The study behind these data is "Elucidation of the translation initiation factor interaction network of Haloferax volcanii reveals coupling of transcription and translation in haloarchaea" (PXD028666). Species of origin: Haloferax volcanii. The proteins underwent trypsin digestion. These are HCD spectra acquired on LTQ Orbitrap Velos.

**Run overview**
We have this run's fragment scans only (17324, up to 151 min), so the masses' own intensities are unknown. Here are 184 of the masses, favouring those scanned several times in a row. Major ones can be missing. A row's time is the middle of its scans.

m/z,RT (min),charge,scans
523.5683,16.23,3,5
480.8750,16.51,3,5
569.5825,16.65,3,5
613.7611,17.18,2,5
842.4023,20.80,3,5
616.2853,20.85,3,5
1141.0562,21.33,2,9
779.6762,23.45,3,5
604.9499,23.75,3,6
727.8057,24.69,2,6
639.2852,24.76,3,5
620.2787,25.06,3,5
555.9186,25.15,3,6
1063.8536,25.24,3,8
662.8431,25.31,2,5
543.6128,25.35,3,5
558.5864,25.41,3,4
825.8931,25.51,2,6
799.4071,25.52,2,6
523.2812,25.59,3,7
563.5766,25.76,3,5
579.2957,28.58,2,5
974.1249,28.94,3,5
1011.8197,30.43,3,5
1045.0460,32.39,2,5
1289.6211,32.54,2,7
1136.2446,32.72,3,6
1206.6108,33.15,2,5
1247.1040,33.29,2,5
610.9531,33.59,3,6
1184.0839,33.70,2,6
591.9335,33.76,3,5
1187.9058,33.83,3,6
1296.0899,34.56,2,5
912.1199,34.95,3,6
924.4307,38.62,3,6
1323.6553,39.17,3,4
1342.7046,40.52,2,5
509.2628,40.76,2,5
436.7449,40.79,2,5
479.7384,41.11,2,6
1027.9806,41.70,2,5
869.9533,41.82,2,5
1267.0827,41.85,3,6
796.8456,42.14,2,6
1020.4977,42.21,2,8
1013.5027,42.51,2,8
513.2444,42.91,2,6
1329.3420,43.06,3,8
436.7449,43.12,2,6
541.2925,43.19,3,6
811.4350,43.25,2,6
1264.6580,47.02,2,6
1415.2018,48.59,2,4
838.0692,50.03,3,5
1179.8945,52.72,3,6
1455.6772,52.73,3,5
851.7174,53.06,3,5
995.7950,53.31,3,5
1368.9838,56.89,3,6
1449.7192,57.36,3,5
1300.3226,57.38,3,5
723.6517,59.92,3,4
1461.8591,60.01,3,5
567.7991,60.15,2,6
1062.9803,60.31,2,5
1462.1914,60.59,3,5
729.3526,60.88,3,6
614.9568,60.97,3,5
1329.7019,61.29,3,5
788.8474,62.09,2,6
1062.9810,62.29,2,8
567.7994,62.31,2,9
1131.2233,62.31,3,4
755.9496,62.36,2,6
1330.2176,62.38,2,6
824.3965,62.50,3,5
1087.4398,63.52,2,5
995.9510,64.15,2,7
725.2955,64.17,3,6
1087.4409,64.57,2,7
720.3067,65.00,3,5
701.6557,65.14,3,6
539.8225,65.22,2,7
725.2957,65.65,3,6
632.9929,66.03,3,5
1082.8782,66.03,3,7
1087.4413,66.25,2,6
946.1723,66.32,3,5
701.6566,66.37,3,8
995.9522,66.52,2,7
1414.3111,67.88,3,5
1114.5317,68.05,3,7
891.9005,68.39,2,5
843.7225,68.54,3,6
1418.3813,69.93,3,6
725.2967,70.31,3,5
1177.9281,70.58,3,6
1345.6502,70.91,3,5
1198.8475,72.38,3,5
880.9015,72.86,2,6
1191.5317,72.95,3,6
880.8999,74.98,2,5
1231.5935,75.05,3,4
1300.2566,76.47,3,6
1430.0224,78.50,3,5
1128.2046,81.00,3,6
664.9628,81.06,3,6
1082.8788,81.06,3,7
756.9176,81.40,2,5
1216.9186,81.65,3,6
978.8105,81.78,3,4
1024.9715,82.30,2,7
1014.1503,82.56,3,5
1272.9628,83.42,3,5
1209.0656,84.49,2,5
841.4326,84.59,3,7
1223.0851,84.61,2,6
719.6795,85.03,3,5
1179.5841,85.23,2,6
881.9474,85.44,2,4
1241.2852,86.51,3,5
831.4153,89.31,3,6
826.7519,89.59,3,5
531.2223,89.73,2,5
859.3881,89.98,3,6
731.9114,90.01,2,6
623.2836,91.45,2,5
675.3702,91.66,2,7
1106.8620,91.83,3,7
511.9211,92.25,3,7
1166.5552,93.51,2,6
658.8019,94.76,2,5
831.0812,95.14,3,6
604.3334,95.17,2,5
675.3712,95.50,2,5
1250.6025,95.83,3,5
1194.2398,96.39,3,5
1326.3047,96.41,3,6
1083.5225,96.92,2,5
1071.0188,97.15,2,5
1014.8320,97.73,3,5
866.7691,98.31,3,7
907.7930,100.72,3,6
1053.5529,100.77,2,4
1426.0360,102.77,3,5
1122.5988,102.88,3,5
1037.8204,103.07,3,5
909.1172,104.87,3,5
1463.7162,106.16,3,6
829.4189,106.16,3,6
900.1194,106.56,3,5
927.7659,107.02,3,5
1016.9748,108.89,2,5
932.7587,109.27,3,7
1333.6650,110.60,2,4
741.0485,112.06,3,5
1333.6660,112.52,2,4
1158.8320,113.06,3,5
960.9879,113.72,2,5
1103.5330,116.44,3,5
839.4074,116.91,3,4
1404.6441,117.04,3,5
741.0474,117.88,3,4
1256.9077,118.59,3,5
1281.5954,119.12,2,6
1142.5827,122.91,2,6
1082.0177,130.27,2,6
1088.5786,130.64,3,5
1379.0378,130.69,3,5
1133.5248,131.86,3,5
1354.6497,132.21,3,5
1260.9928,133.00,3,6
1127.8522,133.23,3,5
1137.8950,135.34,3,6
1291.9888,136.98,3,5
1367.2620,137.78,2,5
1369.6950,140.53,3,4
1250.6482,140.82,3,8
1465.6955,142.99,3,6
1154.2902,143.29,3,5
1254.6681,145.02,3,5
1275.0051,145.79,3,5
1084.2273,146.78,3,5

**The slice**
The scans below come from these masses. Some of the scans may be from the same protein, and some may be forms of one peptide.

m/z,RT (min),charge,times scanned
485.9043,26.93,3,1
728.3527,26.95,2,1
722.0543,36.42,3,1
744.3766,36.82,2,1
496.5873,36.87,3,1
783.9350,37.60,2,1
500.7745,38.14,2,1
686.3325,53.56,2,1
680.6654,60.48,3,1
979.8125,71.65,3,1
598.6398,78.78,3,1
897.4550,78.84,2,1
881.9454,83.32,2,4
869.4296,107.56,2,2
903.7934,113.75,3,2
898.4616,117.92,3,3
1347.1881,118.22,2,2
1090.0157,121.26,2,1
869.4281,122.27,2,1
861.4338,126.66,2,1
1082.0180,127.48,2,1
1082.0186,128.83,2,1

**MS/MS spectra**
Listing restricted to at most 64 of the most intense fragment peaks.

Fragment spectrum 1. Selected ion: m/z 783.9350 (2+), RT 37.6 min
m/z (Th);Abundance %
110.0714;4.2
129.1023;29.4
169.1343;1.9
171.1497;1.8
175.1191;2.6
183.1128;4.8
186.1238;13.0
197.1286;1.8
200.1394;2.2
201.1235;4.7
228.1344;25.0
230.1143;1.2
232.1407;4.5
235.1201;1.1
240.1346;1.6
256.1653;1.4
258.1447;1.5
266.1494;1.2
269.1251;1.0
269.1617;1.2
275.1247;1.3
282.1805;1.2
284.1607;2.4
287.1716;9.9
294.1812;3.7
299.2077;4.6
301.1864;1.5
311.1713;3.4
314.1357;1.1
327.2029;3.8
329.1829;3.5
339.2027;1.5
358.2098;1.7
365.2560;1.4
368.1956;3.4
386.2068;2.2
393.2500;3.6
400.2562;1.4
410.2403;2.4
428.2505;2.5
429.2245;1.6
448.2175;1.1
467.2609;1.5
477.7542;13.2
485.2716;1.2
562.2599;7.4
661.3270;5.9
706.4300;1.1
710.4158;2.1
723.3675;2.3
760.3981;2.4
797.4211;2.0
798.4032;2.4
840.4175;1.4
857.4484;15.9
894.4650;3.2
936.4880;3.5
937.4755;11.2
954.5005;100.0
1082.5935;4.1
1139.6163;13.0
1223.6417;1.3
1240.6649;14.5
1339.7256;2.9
Annotated peaks: y1 175.12; y2 232.14; y4 448.22; y6 562.26; y7 661.33; y8 760.40; y9 857.45; y9++ 429.22; y10 954.50; y10++ 477.75; y11 1082.59; y12 1139.62; y13 1240.66; y14 1339.73; b3 228.13; b4 327.20; b5 428.25; b6 485.27; b8 710.42; y9-NH3 840.42; y10-H2O 936.49; y10-NH3 937.48; y13-NH3 1223.64; b5-H2O 410.24; b6-H2O 467.26; a3 200.14; a4 299.21; a5 400.26; int PV-CO 169.13; int VT-H2O 183.11; int GK 186.12; int PV 197.13; int VT 201.12; int VTG-H2O 240.13; int GVV 256.17; int VTG 258.14; int TGK-H2O 269.16; int TGK 287.17; int PPV 294.18; int PPVV 393.25
Likeliest peptide: AGVVTGKPPVVGGSEGR
Reliability: 0.99

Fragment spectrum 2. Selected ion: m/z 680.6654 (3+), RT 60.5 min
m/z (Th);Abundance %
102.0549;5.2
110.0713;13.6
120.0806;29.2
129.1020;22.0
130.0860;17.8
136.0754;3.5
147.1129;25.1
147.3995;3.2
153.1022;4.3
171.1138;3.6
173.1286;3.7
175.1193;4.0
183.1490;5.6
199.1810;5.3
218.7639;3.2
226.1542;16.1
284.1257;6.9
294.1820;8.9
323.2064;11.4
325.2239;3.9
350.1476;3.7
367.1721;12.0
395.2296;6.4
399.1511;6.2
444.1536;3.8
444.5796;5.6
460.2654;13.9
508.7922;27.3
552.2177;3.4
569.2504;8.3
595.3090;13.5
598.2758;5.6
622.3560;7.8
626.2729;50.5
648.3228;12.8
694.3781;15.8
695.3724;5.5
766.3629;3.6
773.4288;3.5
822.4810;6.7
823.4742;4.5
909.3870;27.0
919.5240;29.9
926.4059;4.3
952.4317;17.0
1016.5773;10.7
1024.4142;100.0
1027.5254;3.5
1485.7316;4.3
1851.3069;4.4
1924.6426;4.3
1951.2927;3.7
Annotated peaks: none
Likeliest peptide: unidentified

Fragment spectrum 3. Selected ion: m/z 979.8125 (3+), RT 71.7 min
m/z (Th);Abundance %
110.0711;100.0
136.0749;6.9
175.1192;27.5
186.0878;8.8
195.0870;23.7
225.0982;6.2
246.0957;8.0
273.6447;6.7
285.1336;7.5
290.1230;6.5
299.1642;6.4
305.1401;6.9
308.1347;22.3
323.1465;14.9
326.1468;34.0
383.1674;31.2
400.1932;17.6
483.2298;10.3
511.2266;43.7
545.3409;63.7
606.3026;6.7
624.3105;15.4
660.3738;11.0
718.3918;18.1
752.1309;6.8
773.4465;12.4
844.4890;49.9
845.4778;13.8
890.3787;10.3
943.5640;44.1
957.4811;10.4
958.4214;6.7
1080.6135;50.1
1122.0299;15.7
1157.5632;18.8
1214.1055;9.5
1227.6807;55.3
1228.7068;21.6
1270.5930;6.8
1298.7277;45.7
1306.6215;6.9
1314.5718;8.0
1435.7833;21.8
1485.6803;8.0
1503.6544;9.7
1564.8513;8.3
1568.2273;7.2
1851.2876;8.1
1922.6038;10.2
Annotated peaks: y1 175.12; y4 545.34; y5 660.37; y6 773.45; y7 844.49; y8 943.56; y9 1080.61; y10 1227.68; y11 1298.73; y12 1435.78; y12++ 718.39; y21++ 1122.03; y22++ 1157.56; y23++ 1214.11; b3 326.15; b4 383.17; b5 511.23; b6 624.31; b3-H2O 308.13; b6-H2O 606.30; a5 483.23; int GQ 186.09; int HG 195.09; int SH 225.10; int FH 285.13; int HGQ 323.15; Imm-H 110.07; Imm-Y 136.07
Likeliest peptide: TSHGQLAGSGEGYGAEHAFHVALDKLER
Reliability: 0.99

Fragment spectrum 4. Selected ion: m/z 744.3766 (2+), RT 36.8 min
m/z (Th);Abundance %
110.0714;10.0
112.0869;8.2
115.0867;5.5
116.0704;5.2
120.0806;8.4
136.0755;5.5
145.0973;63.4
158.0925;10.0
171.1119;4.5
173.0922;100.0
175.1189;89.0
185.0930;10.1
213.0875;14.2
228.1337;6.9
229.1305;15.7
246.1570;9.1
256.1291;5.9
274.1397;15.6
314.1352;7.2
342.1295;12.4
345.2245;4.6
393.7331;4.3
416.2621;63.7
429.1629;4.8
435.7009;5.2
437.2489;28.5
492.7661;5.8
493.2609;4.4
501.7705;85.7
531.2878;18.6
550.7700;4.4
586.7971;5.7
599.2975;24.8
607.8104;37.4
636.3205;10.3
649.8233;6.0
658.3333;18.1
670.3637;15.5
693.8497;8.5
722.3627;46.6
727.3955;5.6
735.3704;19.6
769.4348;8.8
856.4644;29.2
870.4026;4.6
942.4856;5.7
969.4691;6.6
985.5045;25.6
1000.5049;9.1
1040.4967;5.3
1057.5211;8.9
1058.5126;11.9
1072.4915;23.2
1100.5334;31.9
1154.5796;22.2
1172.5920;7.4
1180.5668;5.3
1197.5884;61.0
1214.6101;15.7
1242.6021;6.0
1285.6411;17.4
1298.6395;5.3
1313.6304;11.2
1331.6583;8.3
Annotated peaks: y1 175.12; y2 246.16; y3 345.22; y4 416.26; y5 531.29; y7++ 393.73; y8++ 437.25; y9++ 501.77; y11 1214.61; y11++ 607.81; y12++ 658.33; y13++ 693.85; b2 173.09; b3 274.14; b10 1072.49; b12 1242.60; b13 1313.63; y1-NH3 158.09; y2-NH3 229.13; y6-NH3 670.36; y7-NH3 769.43; y8-NH3 856.46; y9-NH3 985.50; y9-H2O++ 492.77; y9-NH3++ 493.26; y10-NH3 1100.53; y10-NH3++ 550.77; y11-NH3 1197.59; y11-NH3++ 599.30; y12-NH3 1298.64; y12-NH3++ 649.82; b3-H2O 256.13; a2 145.10; a13 1285.64; prec-H2O++ 735.37; int AV 171.11; int PD-CO 185.09; int PD 213.09; int TPD 314.14; int PDE 342.13; int PDES 429.16; Imm-R-NH3 112.09
Likeliest peptide: TATPDESVRDAVAR
Reliability: 0.99

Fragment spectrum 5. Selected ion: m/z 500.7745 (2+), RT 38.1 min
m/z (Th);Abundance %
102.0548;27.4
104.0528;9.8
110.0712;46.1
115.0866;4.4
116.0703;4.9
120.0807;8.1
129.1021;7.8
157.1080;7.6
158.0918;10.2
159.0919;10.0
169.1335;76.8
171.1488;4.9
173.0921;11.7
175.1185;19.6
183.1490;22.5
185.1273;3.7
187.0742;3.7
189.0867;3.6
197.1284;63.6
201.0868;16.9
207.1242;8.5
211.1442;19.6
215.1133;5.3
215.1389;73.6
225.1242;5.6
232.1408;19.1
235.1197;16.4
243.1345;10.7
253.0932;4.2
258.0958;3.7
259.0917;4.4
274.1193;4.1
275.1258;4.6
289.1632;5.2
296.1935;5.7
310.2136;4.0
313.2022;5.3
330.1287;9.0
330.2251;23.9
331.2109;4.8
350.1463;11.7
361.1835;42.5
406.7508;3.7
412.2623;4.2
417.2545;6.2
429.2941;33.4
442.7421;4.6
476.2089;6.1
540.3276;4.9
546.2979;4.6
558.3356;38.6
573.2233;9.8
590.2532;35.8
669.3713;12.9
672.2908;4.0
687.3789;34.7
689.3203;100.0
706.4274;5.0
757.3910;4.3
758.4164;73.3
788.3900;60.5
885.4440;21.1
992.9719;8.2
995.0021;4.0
Annotated peaks: y1 175.12; y2 232.14; y3 361.18; y4 476.21; y5 590.25; y6 689.32; y7 788.39; y8 885.44; b2 211.14; b3 310.21; y1-H2O 157.11; y1-NH3 158.09; y2-NH3 215.11; y5-NH3 573.22; y6-NH3 672.29; a2 183.15; Imm-E 102.05
Likeliest peptide: LPVVNDEGR as its M+2 isotope
Reliability: 0.90

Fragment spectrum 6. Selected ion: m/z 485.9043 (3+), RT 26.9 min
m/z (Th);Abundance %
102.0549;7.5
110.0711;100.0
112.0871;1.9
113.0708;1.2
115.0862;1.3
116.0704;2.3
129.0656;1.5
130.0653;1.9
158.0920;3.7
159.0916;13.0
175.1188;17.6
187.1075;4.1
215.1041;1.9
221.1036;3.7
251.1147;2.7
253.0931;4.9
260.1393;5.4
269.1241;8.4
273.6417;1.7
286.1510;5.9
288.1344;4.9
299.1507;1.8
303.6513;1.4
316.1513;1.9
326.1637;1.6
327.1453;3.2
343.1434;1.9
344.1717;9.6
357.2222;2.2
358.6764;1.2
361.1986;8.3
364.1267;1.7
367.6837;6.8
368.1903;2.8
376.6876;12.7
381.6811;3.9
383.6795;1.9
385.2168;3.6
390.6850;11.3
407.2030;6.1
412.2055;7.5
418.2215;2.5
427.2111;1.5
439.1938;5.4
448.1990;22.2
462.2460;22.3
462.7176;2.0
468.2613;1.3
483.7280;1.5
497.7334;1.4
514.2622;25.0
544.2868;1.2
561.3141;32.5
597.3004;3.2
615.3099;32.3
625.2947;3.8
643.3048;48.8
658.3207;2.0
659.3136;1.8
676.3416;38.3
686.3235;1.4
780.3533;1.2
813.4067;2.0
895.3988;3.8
Annotated peaks: y1 175.12; y2 361.20; y3 462.25; y4 561.31; y5 676.34; y6 813.41; y6++ 407.20; b2 286.15; b3 385.22; b4 514.26; b5 643.30; b6++ 390.69; b7 895.40; b7++ 448.20; b8++ 497.73; y1-NH3 158.09; y2-NH3 344.17; y4-NH3 544.29; y5-NH3 659.31; y7-H2O++ 462.72; b2-NH3 269.12; b3-NH3 368.19; b5-H2O 625.29; b6-H2O++ 381.68; b7-H2O++ 439.19; a1 102.05; a3 357.22; a5 615.31; int DV-CO 187.11; int DV 215.10; int HD 253.09; int TW-CO 260.14; int TW 288.13; int DVT 316.15; Imm-H 110.07; Imm-R-NH3 112.09; Imm-W 159.09
Likeliest peptide: ERVEEHDVTWR
Reliability: 0.99

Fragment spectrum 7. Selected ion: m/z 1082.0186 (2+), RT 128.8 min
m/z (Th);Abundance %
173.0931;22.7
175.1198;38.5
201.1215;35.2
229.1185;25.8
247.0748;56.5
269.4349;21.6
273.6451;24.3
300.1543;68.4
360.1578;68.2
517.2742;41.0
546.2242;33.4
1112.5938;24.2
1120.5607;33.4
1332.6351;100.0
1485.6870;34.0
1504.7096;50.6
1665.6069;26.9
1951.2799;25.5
Annotated peaks: y1 175.12; y4 517.27; y9 1120.56; y11 1332.64; y13 1504.71; b2 247.07; b3 360.16; b5 546.22; int AT 173.09; int DI-CO 201.12; int DI 229.12; int DIA 300.15
Likeliest peptide: MDIADIATPDFIEVDVNER
Reliability: 0.90

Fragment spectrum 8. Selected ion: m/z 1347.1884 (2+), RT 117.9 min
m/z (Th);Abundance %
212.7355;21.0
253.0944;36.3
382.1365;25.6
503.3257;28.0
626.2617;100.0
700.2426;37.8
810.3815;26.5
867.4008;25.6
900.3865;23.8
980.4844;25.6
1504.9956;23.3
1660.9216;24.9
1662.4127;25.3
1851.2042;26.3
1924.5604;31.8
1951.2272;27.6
Annotated peaks: y5 503.33; b5 626.26; b7 810.38; b8 867.40; b9 980.48; int HD 253.09; int EHD 382.14
Likeliest peptide: MLEHDIAGLVVTPADDDGEVLGVVTK
Reliability: 0.60

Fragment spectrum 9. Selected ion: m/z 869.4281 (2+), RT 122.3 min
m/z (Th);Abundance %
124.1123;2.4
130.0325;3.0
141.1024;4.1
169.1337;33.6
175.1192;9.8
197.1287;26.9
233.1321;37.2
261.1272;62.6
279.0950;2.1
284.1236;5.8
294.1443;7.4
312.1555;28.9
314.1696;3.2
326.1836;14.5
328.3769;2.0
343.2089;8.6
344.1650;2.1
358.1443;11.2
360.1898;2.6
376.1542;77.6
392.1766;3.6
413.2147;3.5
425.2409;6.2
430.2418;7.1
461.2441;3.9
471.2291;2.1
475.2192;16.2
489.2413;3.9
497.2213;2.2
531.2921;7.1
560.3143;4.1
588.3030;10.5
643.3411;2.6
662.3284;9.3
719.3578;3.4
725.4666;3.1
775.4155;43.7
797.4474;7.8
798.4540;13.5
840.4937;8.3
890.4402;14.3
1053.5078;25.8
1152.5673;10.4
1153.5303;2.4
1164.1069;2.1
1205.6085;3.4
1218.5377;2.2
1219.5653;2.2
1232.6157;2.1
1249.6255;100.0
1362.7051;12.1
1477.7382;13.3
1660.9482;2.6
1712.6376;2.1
Annotated peaks: y1 175.12; y3 343.21; y4 430.24; y5 531.29; y6 662.33; y7 775.42; y8 890.44; y9 1053.51; y10 1152.57; y11 1249.63; y12 1362.71; y13 1477.74; b2 261.13; b3 376.15; b4 489.24; y3-NH3 326.18; y4-NH3 413.21; b2-CH4SO 197.13; b3-CH4SO 312.16; b3-H2O 358.14; b4-CH4SO 425.24; b4-H2O 471.23; a2 233.13; a4 461.24; int PVY 360.19; int PVYD 475.22; int PVYDL 588.30
Likeliest peptide: M(+15.99)LDLPVYDLMTSPAR
Reliability: 0.99

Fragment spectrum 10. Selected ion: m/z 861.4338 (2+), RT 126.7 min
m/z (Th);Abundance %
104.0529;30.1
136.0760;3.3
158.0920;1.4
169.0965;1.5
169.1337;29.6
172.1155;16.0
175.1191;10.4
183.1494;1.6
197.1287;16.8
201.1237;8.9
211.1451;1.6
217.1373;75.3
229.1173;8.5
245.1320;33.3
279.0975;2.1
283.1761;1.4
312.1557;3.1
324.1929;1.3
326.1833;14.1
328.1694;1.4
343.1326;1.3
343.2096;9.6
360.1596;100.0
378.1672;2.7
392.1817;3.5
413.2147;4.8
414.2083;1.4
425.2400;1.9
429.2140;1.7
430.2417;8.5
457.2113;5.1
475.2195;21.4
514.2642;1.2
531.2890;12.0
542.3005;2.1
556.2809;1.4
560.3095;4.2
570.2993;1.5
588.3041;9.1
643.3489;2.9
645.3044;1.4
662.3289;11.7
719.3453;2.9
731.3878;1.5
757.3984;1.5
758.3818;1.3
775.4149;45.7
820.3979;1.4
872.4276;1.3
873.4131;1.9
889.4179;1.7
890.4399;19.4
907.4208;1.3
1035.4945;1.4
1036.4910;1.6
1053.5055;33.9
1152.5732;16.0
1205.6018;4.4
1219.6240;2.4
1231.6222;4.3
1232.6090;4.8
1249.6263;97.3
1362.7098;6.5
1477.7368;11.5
Against scan 9, this peptide measures about 15.99 Da lighter. Recurring here: scan 9's y6, y7, y8, y9, y10, y11, y12 and y13. Moved by the same mass: scan 9's b2 to 245.13, b3 to 360.16.
Annotated peaks: y1 175.12; y3 343.21; y4 430.24; y5 531.29; y6 662.33; y7 775.41; y8 890.44; y9 1053.51; y10 1152.57; y11 1249.63; y12 1362.71; y13 1477.74; b2 245.13; b3 360.16; b5 570.30; y1-NH3 158.09; y3-NH3 326.18; y4-NH3 413.21; y5-NH3 514.26; y6-NH3 645.30; y7-H2O 757.40; y7-NH3 758.38; y8-H2O 872.43; y8-NH3 873.41; y9-H2O 1035.49; y11-H2O 1231.62; y11-NH3 1232.61; a2 217.14; a5 542.30; int PA 169.10; int PV-CO 169.13; int LP-CO 183.15; int PV 197.13; int LD-CO 201.12; int LP 211.15; int LD 229.12; int YD 279.10; int VYD 378.17; int YDL 392.18; int DLPV 425.24; int PVYD 475.22; int PVYDL 588.30; int PVYDLM 719.35; Imm-M 104.05; Imm-Y 136.08; y9-H2O isotope 1036.49
Likeliest peptide: MLDLPVYDLMTSPAR
Reliability: 0.99

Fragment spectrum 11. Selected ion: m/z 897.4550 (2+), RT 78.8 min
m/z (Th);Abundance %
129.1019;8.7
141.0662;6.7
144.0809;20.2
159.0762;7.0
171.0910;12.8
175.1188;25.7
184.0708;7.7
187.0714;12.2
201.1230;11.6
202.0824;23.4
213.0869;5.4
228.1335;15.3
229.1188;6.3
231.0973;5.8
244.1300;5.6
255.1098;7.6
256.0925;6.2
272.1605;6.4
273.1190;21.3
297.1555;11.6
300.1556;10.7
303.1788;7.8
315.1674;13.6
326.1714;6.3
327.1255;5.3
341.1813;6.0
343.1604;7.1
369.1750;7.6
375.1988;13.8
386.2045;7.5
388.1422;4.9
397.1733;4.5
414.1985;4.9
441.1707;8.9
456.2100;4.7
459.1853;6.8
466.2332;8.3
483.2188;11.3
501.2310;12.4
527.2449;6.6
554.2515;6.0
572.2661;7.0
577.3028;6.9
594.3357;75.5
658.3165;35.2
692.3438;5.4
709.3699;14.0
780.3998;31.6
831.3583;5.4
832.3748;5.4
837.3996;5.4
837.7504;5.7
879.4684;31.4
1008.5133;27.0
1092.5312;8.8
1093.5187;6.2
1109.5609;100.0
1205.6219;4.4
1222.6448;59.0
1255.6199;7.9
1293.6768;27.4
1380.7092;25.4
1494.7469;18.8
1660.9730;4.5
Annotated peaks: y1 175.12; y2 303.18; y4 594.34; y5 709.37; y6 780.40; y7 879.47; y8 1008.51; y9 1109.56; y10 1222.64; y11 1293.68; y12 1380.71; y13 1494.75; b2 187.07; b3 300.16; b4 414.20; b5 501.23; b6 572.27; y4-NH3 577.30; y5-NH3 692.34; y9-NH3 1092.53; y10-NH3 1205.62; b4-NH3 397.17; b5-H2O 483.22; b6-H2O 554.25; a2 159.08; a3 272.16; a4 386.20; int NS-H2O 184.07; int DI-CO 201.12; int NS 202.08; int TE-H2O 213.09; int IN 228.13; int DI 229.12; int TE 231.10; int DK 244.13; int NSA-H2O 255.11; int NSA 273.12; int INS-H2O 297.16; int INS 315.17; int DIN 343.16
Likeliest peptide: ADINSAITEVADKYQR
Reliability: 0.99

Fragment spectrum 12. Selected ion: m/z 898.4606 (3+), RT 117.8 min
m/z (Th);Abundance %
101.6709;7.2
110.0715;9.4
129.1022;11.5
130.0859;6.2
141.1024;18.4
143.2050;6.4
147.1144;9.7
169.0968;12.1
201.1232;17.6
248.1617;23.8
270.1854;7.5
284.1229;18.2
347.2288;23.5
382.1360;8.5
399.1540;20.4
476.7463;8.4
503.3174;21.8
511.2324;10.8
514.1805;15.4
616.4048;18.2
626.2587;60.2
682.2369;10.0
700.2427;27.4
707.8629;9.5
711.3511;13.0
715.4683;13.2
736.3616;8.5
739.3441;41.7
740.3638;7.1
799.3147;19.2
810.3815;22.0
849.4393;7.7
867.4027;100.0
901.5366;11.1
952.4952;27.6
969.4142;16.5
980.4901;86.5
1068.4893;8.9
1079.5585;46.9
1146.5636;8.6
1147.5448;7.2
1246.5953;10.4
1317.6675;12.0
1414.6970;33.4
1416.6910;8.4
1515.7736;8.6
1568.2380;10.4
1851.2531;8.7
Annotated peaks: y1 147.11; y2 248.16; y3 347.23; y5 503.32; y6 616.40; y7 715.47; y9 901.54; y12 1246.60; y13 1317.67; y14 1414.70; y14++ 707.86; y15 1515.77; b4 511.23; b5 626.26; b6 739.34; b7 810.38; b8 867.40; b9 980.49; b10 1079.56; y1-H2O 129.10; y1-NH3 130.09; a6 711.35; a9 952.50; int PA-CO 141.10; int PA 169.10; int VT 201.12; int PAD 284.12; int EHD 382.14; int PADD 399.15; int PADDD 514.18; Imm-H 110.07
Likeliest peptide: MLEHDIAGLVVTPADDDGEVLGVVTK
Reliability: 0.99

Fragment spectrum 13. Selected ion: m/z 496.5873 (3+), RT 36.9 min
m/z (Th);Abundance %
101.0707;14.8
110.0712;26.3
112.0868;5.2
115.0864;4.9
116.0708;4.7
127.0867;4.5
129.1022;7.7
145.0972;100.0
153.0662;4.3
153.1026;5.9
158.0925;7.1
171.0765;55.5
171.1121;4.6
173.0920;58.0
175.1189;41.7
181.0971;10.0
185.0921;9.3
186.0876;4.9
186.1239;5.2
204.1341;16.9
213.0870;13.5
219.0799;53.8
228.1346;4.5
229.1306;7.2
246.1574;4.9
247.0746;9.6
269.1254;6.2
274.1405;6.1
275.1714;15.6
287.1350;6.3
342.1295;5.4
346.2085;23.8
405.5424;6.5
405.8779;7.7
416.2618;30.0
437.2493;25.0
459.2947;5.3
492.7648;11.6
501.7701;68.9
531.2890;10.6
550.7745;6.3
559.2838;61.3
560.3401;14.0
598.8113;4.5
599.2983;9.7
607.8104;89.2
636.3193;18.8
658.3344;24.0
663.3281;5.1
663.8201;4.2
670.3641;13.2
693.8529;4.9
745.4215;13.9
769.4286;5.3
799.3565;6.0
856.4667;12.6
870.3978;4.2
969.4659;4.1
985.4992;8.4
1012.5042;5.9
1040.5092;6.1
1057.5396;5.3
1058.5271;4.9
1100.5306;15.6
The same neutral mass as scan 4, at another charge and at about the same time. The peaks in common include scan 4's y2, y4, y5, y8++, y9++, y11++, y12++ and y13++.
Annotated peaks: y1 175.12; y2 246.16; y4 416.26; y5 531.29; y8++ 437.25; y9++ 501.77; y10++ 559.28; y11++ 607.81; y11+++ 405.54; y12++ 658.33; y13++ 693.85; b2 173.09; b3 274.14; y1-NH3 158.09; y2-NH3 229.13; y6-NH3 670.36; y7-NH3 769.43; y8-NH3 856.47; y9-NH3 985.50; y9-H2O++ 492.76; y10-NH3 1100.53; y10-NH3++ 550.77; y11-H2O++ 598.81; y11-NH3++ 599.30; a2 145.10; int AV 171.11; int PD-CO 185.09; int PD 213.09; int PDE 342.13; Imm-R-NH3 112.09; y11+++ isotope 405.88
Likeliest peptide: TATPDESVRDAVAR
Reliability: 0.99

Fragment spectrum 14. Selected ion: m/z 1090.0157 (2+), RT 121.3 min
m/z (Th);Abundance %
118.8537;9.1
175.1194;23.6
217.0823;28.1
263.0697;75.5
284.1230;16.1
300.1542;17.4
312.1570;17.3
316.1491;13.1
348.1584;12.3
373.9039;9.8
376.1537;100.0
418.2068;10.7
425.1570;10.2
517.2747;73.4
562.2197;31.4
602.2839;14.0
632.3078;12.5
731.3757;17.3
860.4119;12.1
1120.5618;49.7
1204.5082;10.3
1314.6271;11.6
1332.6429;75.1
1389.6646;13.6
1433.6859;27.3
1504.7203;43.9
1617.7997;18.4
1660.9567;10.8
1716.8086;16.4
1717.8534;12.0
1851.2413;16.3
Relative to scan 7, the neutral mass is about 15.99 Da heavier. Shared peaks include scan 7's y1, y4, y9, y11 and y13. Shifted by that mass: scan 7's b2 to 263.07, b3 to 376.15, b5 to 562.22.
Annotated peaks: y1 175.12; y3 418.21; y4 517.27; y5 632.31; y6 731.38; y7 860.41; y9 1120.56; y11 1332.64; y12 1433.69; y13 1504.72; y14 1617.80; b2 263.07; b3 376.15; b5 562.22; y11-H2O 1314.63; b3-CH4SO 312.16; a3 348.16; int DIA 300.15; int PDFIE 602.28
Likeliest peptide: M(+15.99)DIADIATPDFIEVDVNER
Reliability: 0.99

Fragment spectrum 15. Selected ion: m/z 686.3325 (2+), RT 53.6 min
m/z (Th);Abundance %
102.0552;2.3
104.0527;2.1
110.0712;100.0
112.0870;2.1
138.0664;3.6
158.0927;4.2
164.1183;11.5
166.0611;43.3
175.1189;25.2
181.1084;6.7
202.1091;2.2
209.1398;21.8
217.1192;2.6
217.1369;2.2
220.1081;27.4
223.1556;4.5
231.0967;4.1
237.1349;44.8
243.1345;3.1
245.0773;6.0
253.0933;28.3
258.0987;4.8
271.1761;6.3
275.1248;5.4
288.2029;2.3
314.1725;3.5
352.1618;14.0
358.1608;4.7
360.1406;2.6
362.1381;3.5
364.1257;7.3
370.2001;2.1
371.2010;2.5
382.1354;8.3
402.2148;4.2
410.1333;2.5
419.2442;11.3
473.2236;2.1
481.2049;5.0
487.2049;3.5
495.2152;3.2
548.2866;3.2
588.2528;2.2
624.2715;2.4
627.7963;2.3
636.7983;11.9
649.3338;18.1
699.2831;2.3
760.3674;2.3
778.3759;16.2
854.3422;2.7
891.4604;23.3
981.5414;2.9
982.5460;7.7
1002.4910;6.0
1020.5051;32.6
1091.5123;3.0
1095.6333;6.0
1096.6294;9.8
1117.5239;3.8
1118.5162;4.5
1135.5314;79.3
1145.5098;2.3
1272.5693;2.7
Annotated peaks: y1 175.12; y2 288.20; y3 419.24; y4 548.29; y5 649.33; y6 778.38; y7 891.46; y8 1020.51; y9 1135.53; y10++ 636.80; b2 237.13; b3 352.16; b4 481.20; y1-NH3 158.09; y2-NH3 271.18; y3-NH3 402.21; y6-H2O 760.37; y8-H2O 1002.49; y9-H2O 1117.52; y10-H2O++ 627.80; a2 209.14; int ET 231.10; int EL 243.13; int DE 245.08; int HD 253.09; int DEL 358.16; int ETE 360.14; int TEM 362.14; int HDE-H2O 364.13; int HDE 382.14; int ELET 473.22; int DELE 487.20; Imm-E 102.06; Imm-M 104.05; Imm-H 110.07; Imm-R-NH3 112.09
Likeliest peptide: VHDELETEMLR
Reliability: 0.99

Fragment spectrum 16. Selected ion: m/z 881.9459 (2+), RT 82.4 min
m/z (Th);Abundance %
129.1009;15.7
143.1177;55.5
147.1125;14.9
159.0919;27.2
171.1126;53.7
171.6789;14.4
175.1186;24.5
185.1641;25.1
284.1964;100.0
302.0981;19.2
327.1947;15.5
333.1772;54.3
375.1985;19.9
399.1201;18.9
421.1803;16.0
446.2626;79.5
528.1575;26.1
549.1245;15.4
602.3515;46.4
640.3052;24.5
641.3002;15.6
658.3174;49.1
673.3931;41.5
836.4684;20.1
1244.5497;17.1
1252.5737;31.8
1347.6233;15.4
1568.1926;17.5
Annotated peaks: y1 147.11; y3 333.18; y4 446.26; y6 602.35; y7 673.39; y12 1252.57; b2 171.11; b3 284.20; y1-H2O 129.10; a2 143.12; int DGE 302.10
Likeliest peptide: GIIVQDDGEYAGVIGEK
Reliability: 0.99

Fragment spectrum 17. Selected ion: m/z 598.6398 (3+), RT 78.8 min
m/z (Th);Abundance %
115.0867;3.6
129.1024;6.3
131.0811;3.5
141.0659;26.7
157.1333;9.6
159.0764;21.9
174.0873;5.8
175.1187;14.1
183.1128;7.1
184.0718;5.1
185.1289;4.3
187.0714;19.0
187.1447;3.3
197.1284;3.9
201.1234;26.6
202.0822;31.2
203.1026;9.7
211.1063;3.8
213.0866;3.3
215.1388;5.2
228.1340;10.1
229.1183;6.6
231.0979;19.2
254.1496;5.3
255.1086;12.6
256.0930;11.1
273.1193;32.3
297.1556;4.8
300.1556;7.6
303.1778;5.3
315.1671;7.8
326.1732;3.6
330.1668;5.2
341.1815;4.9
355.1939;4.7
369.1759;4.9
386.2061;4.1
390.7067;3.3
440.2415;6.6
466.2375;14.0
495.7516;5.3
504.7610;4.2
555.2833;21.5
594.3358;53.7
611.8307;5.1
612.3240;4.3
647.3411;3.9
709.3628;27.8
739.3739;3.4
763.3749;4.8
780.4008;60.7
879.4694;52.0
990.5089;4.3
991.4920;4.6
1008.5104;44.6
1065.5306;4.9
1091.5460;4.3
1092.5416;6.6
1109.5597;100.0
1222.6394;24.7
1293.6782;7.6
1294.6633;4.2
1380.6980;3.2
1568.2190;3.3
Same neutral mass as scan 11, at another charge and at about the same time. The peaks in common include scan 11's y4, y5, y6, y7, y8, y9, y10 and y11.
Annotated peaks: y1 175.12; y2 303.18; y3 466.24; y4 594.34; y5 709.36; y6 780.40; y6++ 390.71; y7 879.47; y7++ 440.24; y8 1008.51; y8++ 504.76; y9 1109.56; y9++ 555.28; y10 1222.64; y10++ 611.83; y11 1293.68; y11++ 647.34; b2 187.07; b3 300.16; y6-NH3 763.37; y8-H2O 990.51; y8-NH3 991.49; y8-H2O++ 495.75; y9-H2O 1091.55; y9-NH3 1092.54; y13-NH3++ 739.37; a2 159.08; int AI-CO 157.13; int NS-CO 174.09; int NS-H2O 184.07; int AI 185.13; int IT-CO 187.14; int IT-H2O 197.13; int DI-CO 201.12; int NS 202.08; int TE-CO 203.10; int TE-H2O 213.09; int IT 215.14; int IN 228.13; int DI 229.12; int TE 231.10; int NSA-H2O 255.11; int NSA 273.12; int INS-H2O 297.16; int INS 315.17; int TEV 330.17; int INSA 386.21
Likeliest peptide: ADINSAITEVADKYQR
Reliability: 0.99

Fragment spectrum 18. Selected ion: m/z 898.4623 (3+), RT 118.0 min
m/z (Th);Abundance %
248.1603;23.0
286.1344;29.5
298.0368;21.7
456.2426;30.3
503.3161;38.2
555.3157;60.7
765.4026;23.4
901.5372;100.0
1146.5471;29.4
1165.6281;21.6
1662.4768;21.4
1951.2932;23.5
Same precursor as scan 12 and at about the same time. The peaks in common include scan 12's y2, y5 and y9.
Annotated peaks: y2 248.16; y5 503.32; y9 901.54
Likeliest peptide: MLEHDIAGLVVTPADDDGEVLGVVTK
Reliability: 0.60

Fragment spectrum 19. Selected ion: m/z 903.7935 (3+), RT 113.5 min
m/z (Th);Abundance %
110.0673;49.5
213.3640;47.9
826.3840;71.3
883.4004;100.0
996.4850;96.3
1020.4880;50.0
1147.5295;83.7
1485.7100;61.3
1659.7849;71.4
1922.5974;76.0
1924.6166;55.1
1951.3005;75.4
Relative to scan 12, this peptide measures about 16.00 Da heavier. Shifted by that mass: scan 12's b7 to 826.38, b8 to 883.40, b9 to 996.49.
Annotated peaks: b7 826.38; b8 883.40; b9 996.49
Likeliest peptide: M(+15.99)LEHDIAGLVVTPADDDGEVLGVVTK
Reliability: 0.60

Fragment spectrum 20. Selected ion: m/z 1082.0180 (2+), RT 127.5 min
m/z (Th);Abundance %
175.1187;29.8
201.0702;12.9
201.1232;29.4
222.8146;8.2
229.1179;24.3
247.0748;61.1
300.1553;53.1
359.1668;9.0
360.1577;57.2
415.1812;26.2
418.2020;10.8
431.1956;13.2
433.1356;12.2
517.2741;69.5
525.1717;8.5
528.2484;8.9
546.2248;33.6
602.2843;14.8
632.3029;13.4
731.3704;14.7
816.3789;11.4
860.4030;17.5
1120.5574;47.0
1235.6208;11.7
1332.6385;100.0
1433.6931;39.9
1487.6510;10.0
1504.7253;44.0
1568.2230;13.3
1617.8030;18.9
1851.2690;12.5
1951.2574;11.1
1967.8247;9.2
The same precursor as scan 7. Shared peaks include scan 7's b2, b3, b5, y1, y4, y9, y11 and y13.
Annotated peaks: y1 175.12; y3 418.20; y4 517.27; y5 632.30; y6 731.37; y7 860.40; y9 1120.56; y11 1332.64; y12 1433.69; y13 1504.73; y14 1617.80; b2 247.07; b3 360.16; b4 431.20; b5 546.22; int DI-CO 201.12; int DI 229.12; int DIA 300.16; int DIAD 415.18; int PDFIE 602.28
Likeliest peptide: MDIADIATPDFIEVDVNER
Reliability: 0.99

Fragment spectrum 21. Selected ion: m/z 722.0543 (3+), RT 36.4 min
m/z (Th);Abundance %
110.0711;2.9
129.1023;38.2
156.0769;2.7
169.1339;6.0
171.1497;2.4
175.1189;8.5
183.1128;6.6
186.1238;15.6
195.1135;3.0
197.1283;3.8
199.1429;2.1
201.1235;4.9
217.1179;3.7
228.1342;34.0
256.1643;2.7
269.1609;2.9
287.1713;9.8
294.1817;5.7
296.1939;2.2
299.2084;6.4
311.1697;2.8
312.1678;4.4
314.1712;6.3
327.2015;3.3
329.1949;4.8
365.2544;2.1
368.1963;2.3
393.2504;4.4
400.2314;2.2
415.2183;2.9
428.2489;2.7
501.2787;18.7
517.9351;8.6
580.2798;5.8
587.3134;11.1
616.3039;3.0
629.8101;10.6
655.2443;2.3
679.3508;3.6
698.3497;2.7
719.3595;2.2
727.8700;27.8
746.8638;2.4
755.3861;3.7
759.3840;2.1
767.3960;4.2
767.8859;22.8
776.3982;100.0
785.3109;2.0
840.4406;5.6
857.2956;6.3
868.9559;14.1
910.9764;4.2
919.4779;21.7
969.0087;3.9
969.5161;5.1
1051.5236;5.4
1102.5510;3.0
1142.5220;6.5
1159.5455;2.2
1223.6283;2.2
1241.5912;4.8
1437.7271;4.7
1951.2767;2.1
Compared with scan 1, the neutral mass is about 597.29 Da heavier. The peaks in common include scan 1's b3, b4, b5 and y1. Moved by the same mass, divided by the ion's charge: that scan's y6 to 1159.55 (y12 here), y9++ to 727.87 (y15++ here), y10++ to 776.40 (y16++ here).
Annotated peaks: y1 175.12; y3 329.19; y4 400.23; y5 501.28; y6 616.30; y8++ 415.22; y12 1159.55; y12++ 580.28; y13++ 629.81; y14++ 679.35; y15++ 727.87; y16++ 776.40; y17++ 840.44; y18++ 868.96; y19++ 919.48; y20++ 969.01; b3 228.13; b4 327.20; b5 428.25; y3-NH3 312.17; y7-NH3 755.39; y12-NH3 1142.52; y13-NH3 1241.59; y15-NH3++ 719.36; y16-H2O++ 767.40; y16-NH3++ 767.89; y19-NH3++ 910.98; a4 299.21; int PV-CO 169.13; int VV-CO 171.15; int VT-H2O 183.11; int GK 186.12; int PP 195.11; int PV 197.13; int VV 199.14; int VT 201.12; int GVV 256.16; int TGK-H2O 269.16; int TGK 287.17; int PPV 294.18; int PPVV 393.25; y20++ isotope 969.52
Likeliest peptide: AGVVTGKPPVVGGSEGRDTAPGR
Reliability: 0.99

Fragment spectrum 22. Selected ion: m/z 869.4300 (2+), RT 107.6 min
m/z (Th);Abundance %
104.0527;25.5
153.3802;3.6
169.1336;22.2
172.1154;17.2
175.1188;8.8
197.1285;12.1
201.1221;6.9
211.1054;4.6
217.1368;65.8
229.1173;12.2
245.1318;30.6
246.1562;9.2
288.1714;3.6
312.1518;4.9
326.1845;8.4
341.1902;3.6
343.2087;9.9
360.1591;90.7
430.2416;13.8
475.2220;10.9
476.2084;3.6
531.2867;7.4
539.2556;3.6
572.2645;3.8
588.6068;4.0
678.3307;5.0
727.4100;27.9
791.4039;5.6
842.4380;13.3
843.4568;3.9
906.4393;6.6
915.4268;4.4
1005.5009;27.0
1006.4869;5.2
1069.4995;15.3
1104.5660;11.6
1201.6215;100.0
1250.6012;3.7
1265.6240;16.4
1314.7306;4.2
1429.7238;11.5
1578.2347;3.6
Same precursor as scan 9, but 15 min earlier. A modification may sit on another residue here, which would move the fragments between the two sites. Shared peaks include scan 9's y1, y3, y4 and y5.
Annotated peaks: y1 175.12; y2 246.16; y3 343.21; y4 430.24; y5 531.29; y6 678.33; y7 791.40; y8 906.44; y9 1069.50; y11 1265.62; b2 245.13; b3 360.16; y3-NH3 326.18; y7-CH4SO 727.41; y8-CH4SO 842.44; y9-CH4SO 1005.50; y10-CH4SO 1104.57; y11-CH4SO 1201.62; y13-CH4SO 1429.72; a2 217.14; int PV-CO 169.13; int PV 197.13; int LD-CO 201.12; int LD 229.12; int PVYD 475.22; Imm-M 104.05
Likeliest peptide: MLDLPVYDLM(+15.99)TSPAR
Reliability: 0.99

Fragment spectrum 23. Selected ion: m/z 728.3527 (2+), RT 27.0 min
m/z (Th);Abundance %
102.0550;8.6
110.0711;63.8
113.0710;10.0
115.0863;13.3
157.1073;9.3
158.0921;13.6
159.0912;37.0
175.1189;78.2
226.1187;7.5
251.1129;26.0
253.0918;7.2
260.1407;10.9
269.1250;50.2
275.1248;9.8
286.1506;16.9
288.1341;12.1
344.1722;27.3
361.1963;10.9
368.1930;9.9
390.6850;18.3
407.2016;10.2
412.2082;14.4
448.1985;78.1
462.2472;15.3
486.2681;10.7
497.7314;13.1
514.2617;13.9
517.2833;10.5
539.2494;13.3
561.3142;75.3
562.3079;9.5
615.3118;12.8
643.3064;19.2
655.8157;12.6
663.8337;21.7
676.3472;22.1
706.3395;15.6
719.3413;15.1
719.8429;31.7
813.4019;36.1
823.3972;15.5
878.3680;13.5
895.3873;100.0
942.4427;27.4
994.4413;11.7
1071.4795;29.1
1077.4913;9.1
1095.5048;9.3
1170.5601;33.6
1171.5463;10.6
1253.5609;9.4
Same neutral mass as scan 6, at another charge and at about the same time. Recurring here: that scan's b8++, y1, y2, y3, y4, y5, y6 and y6++.
Annotated peaks: y1 175.12; y2 361.20; y3 462.25; y4 561.31; y5 676.35; y6 813.40; y6++ 407.20; y7 942.44; y8 1071.48; y9 1170.56; y10++ 663.83; b2 286.15; b4 514.26; b5 643.31; b6++ 390.69; b7 895.39; b7++ 448.20; b8 994.44; b8++ 497.73; b9 1095.50; y1-H2O 157.11; y1-NH3 158.09; y2-NH3 344.17; b2-NH3 269.13; b3-NH3 368.19; b7-NH3 878.37; b9-H2O 1077.49; b9-H2O++ 539.25; a1 102.06; a4 486.27; a5 615.31; prec-H2O++ 719.34; prec-NH3++ 719.84; int HD 253.09; int TW-CO 260.14; int TW 288.13; Imm-H 110.07; Imm-W 159.09
Likeliest peptide: ERVEEHDVTWR
Reliability: 0.99

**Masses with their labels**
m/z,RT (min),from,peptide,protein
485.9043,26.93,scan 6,ERVEEHDVTWR,Glutamate dehydrogenase (A0A558FVQ2)
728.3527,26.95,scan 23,ERVEEHDVTWR,Glutamate dehydrogenase (A0A558FVQ2)
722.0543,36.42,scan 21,AGVVTGKPPVVGGSEGRDTAPGR,Glutamate dehydrogenase (A0A558FVQ2)
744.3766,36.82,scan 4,TATPDESVRDAVAR,CBS domain-containing protein (A0A558GDP7)
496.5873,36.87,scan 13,TATPDESVRDAVAR,CBS domain-containing protein (A0A558GDP7)
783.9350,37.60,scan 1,AGVVTGKPPVVGGSEGR,Glutamate dehydrogenase (A0A558FVQ2)
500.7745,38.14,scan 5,LPVVNDEGR as its M+2 isotope,CBS domain-containing protein (A0A558GDP7)
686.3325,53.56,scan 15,VHDELETEMLR,Glutamate dehydrogenase (A0A558FVQ2)
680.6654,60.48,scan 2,unlabelled,-
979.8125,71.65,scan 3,TSHGQLAGSGEGYGAEHAFHVALDKLER,CBS domain-containing protein (A0A558GDP7)
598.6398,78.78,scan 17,ADINSAITEVADKYQR,CBS domain-containing protein (A0A558GDP7)
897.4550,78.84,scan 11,ADINSAITEVADKYQR,CBS domain-containing protein (A0A558GDP7)
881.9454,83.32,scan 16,GIIVQDDGEYAGVIGEK,CBS domain-containing protein (A0A558GDP7)
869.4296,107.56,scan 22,MLDLPVYDLM(+15.99)TSPAR,CBS domain-containing protein (A0A558GDP7)
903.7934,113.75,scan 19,M(+15.99)LEHDIAGLVVTPADDDGEVLGVVTK (uncertain),"CBS domain-containing protein (A0A558GDP7), if the peptide is right"
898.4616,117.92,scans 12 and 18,MLEHDIAGLVVTPADDDGEVLGVVTK,CBS domain-containing protein (A0A558GDP7)
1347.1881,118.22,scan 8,MLEHDIAGLVVTPADDDGEVLGVVTK (uncertain),"CBS domain-containing protein (A0A558GDP7), if the peptide is right"
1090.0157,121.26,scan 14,M(+15.99)DIADIATPDFIEVDVNER,CBS domain-containing protein (A0A558GDP7)
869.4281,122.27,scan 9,M(+15.99)LDLPVYDLMTSPAR,CBS domain-containing protein (A0A558GDP7)
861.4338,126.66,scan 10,MLDLPVYDLMTSPAR,CBS domain-containing protein (A0A558GDP7)
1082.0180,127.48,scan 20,MDIADIATPDFIEVDVNER,CBS domain-containing protein (A0A558GDP7)
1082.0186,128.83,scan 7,MDIADIATPDFIEVDVNER,CBS domain-containing protein (A0A558GDP7)

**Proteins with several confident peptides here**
- Scans 1, 6, 15, 21 and 23: 4 peptides of Glutamate dehydrogenase (FQA18_18380, A0A558FVQ2). These scans cover residues 182-204, 379-389 and 396-406 of its 428 residues.
- Scans 3, 4, 5, 7, 9, 10, 11, 12, 13, 14, 16, 17, 20 and 22: 8 peptides of CBS domain-containing protein (FQA18_03875, A0A558GDP7). These scans cover residues 1-19, 34-50, 156-164, 197-251, 282-297 and 328-355 of its 380 residues. Scans 8, 18 and 19 may belong here too.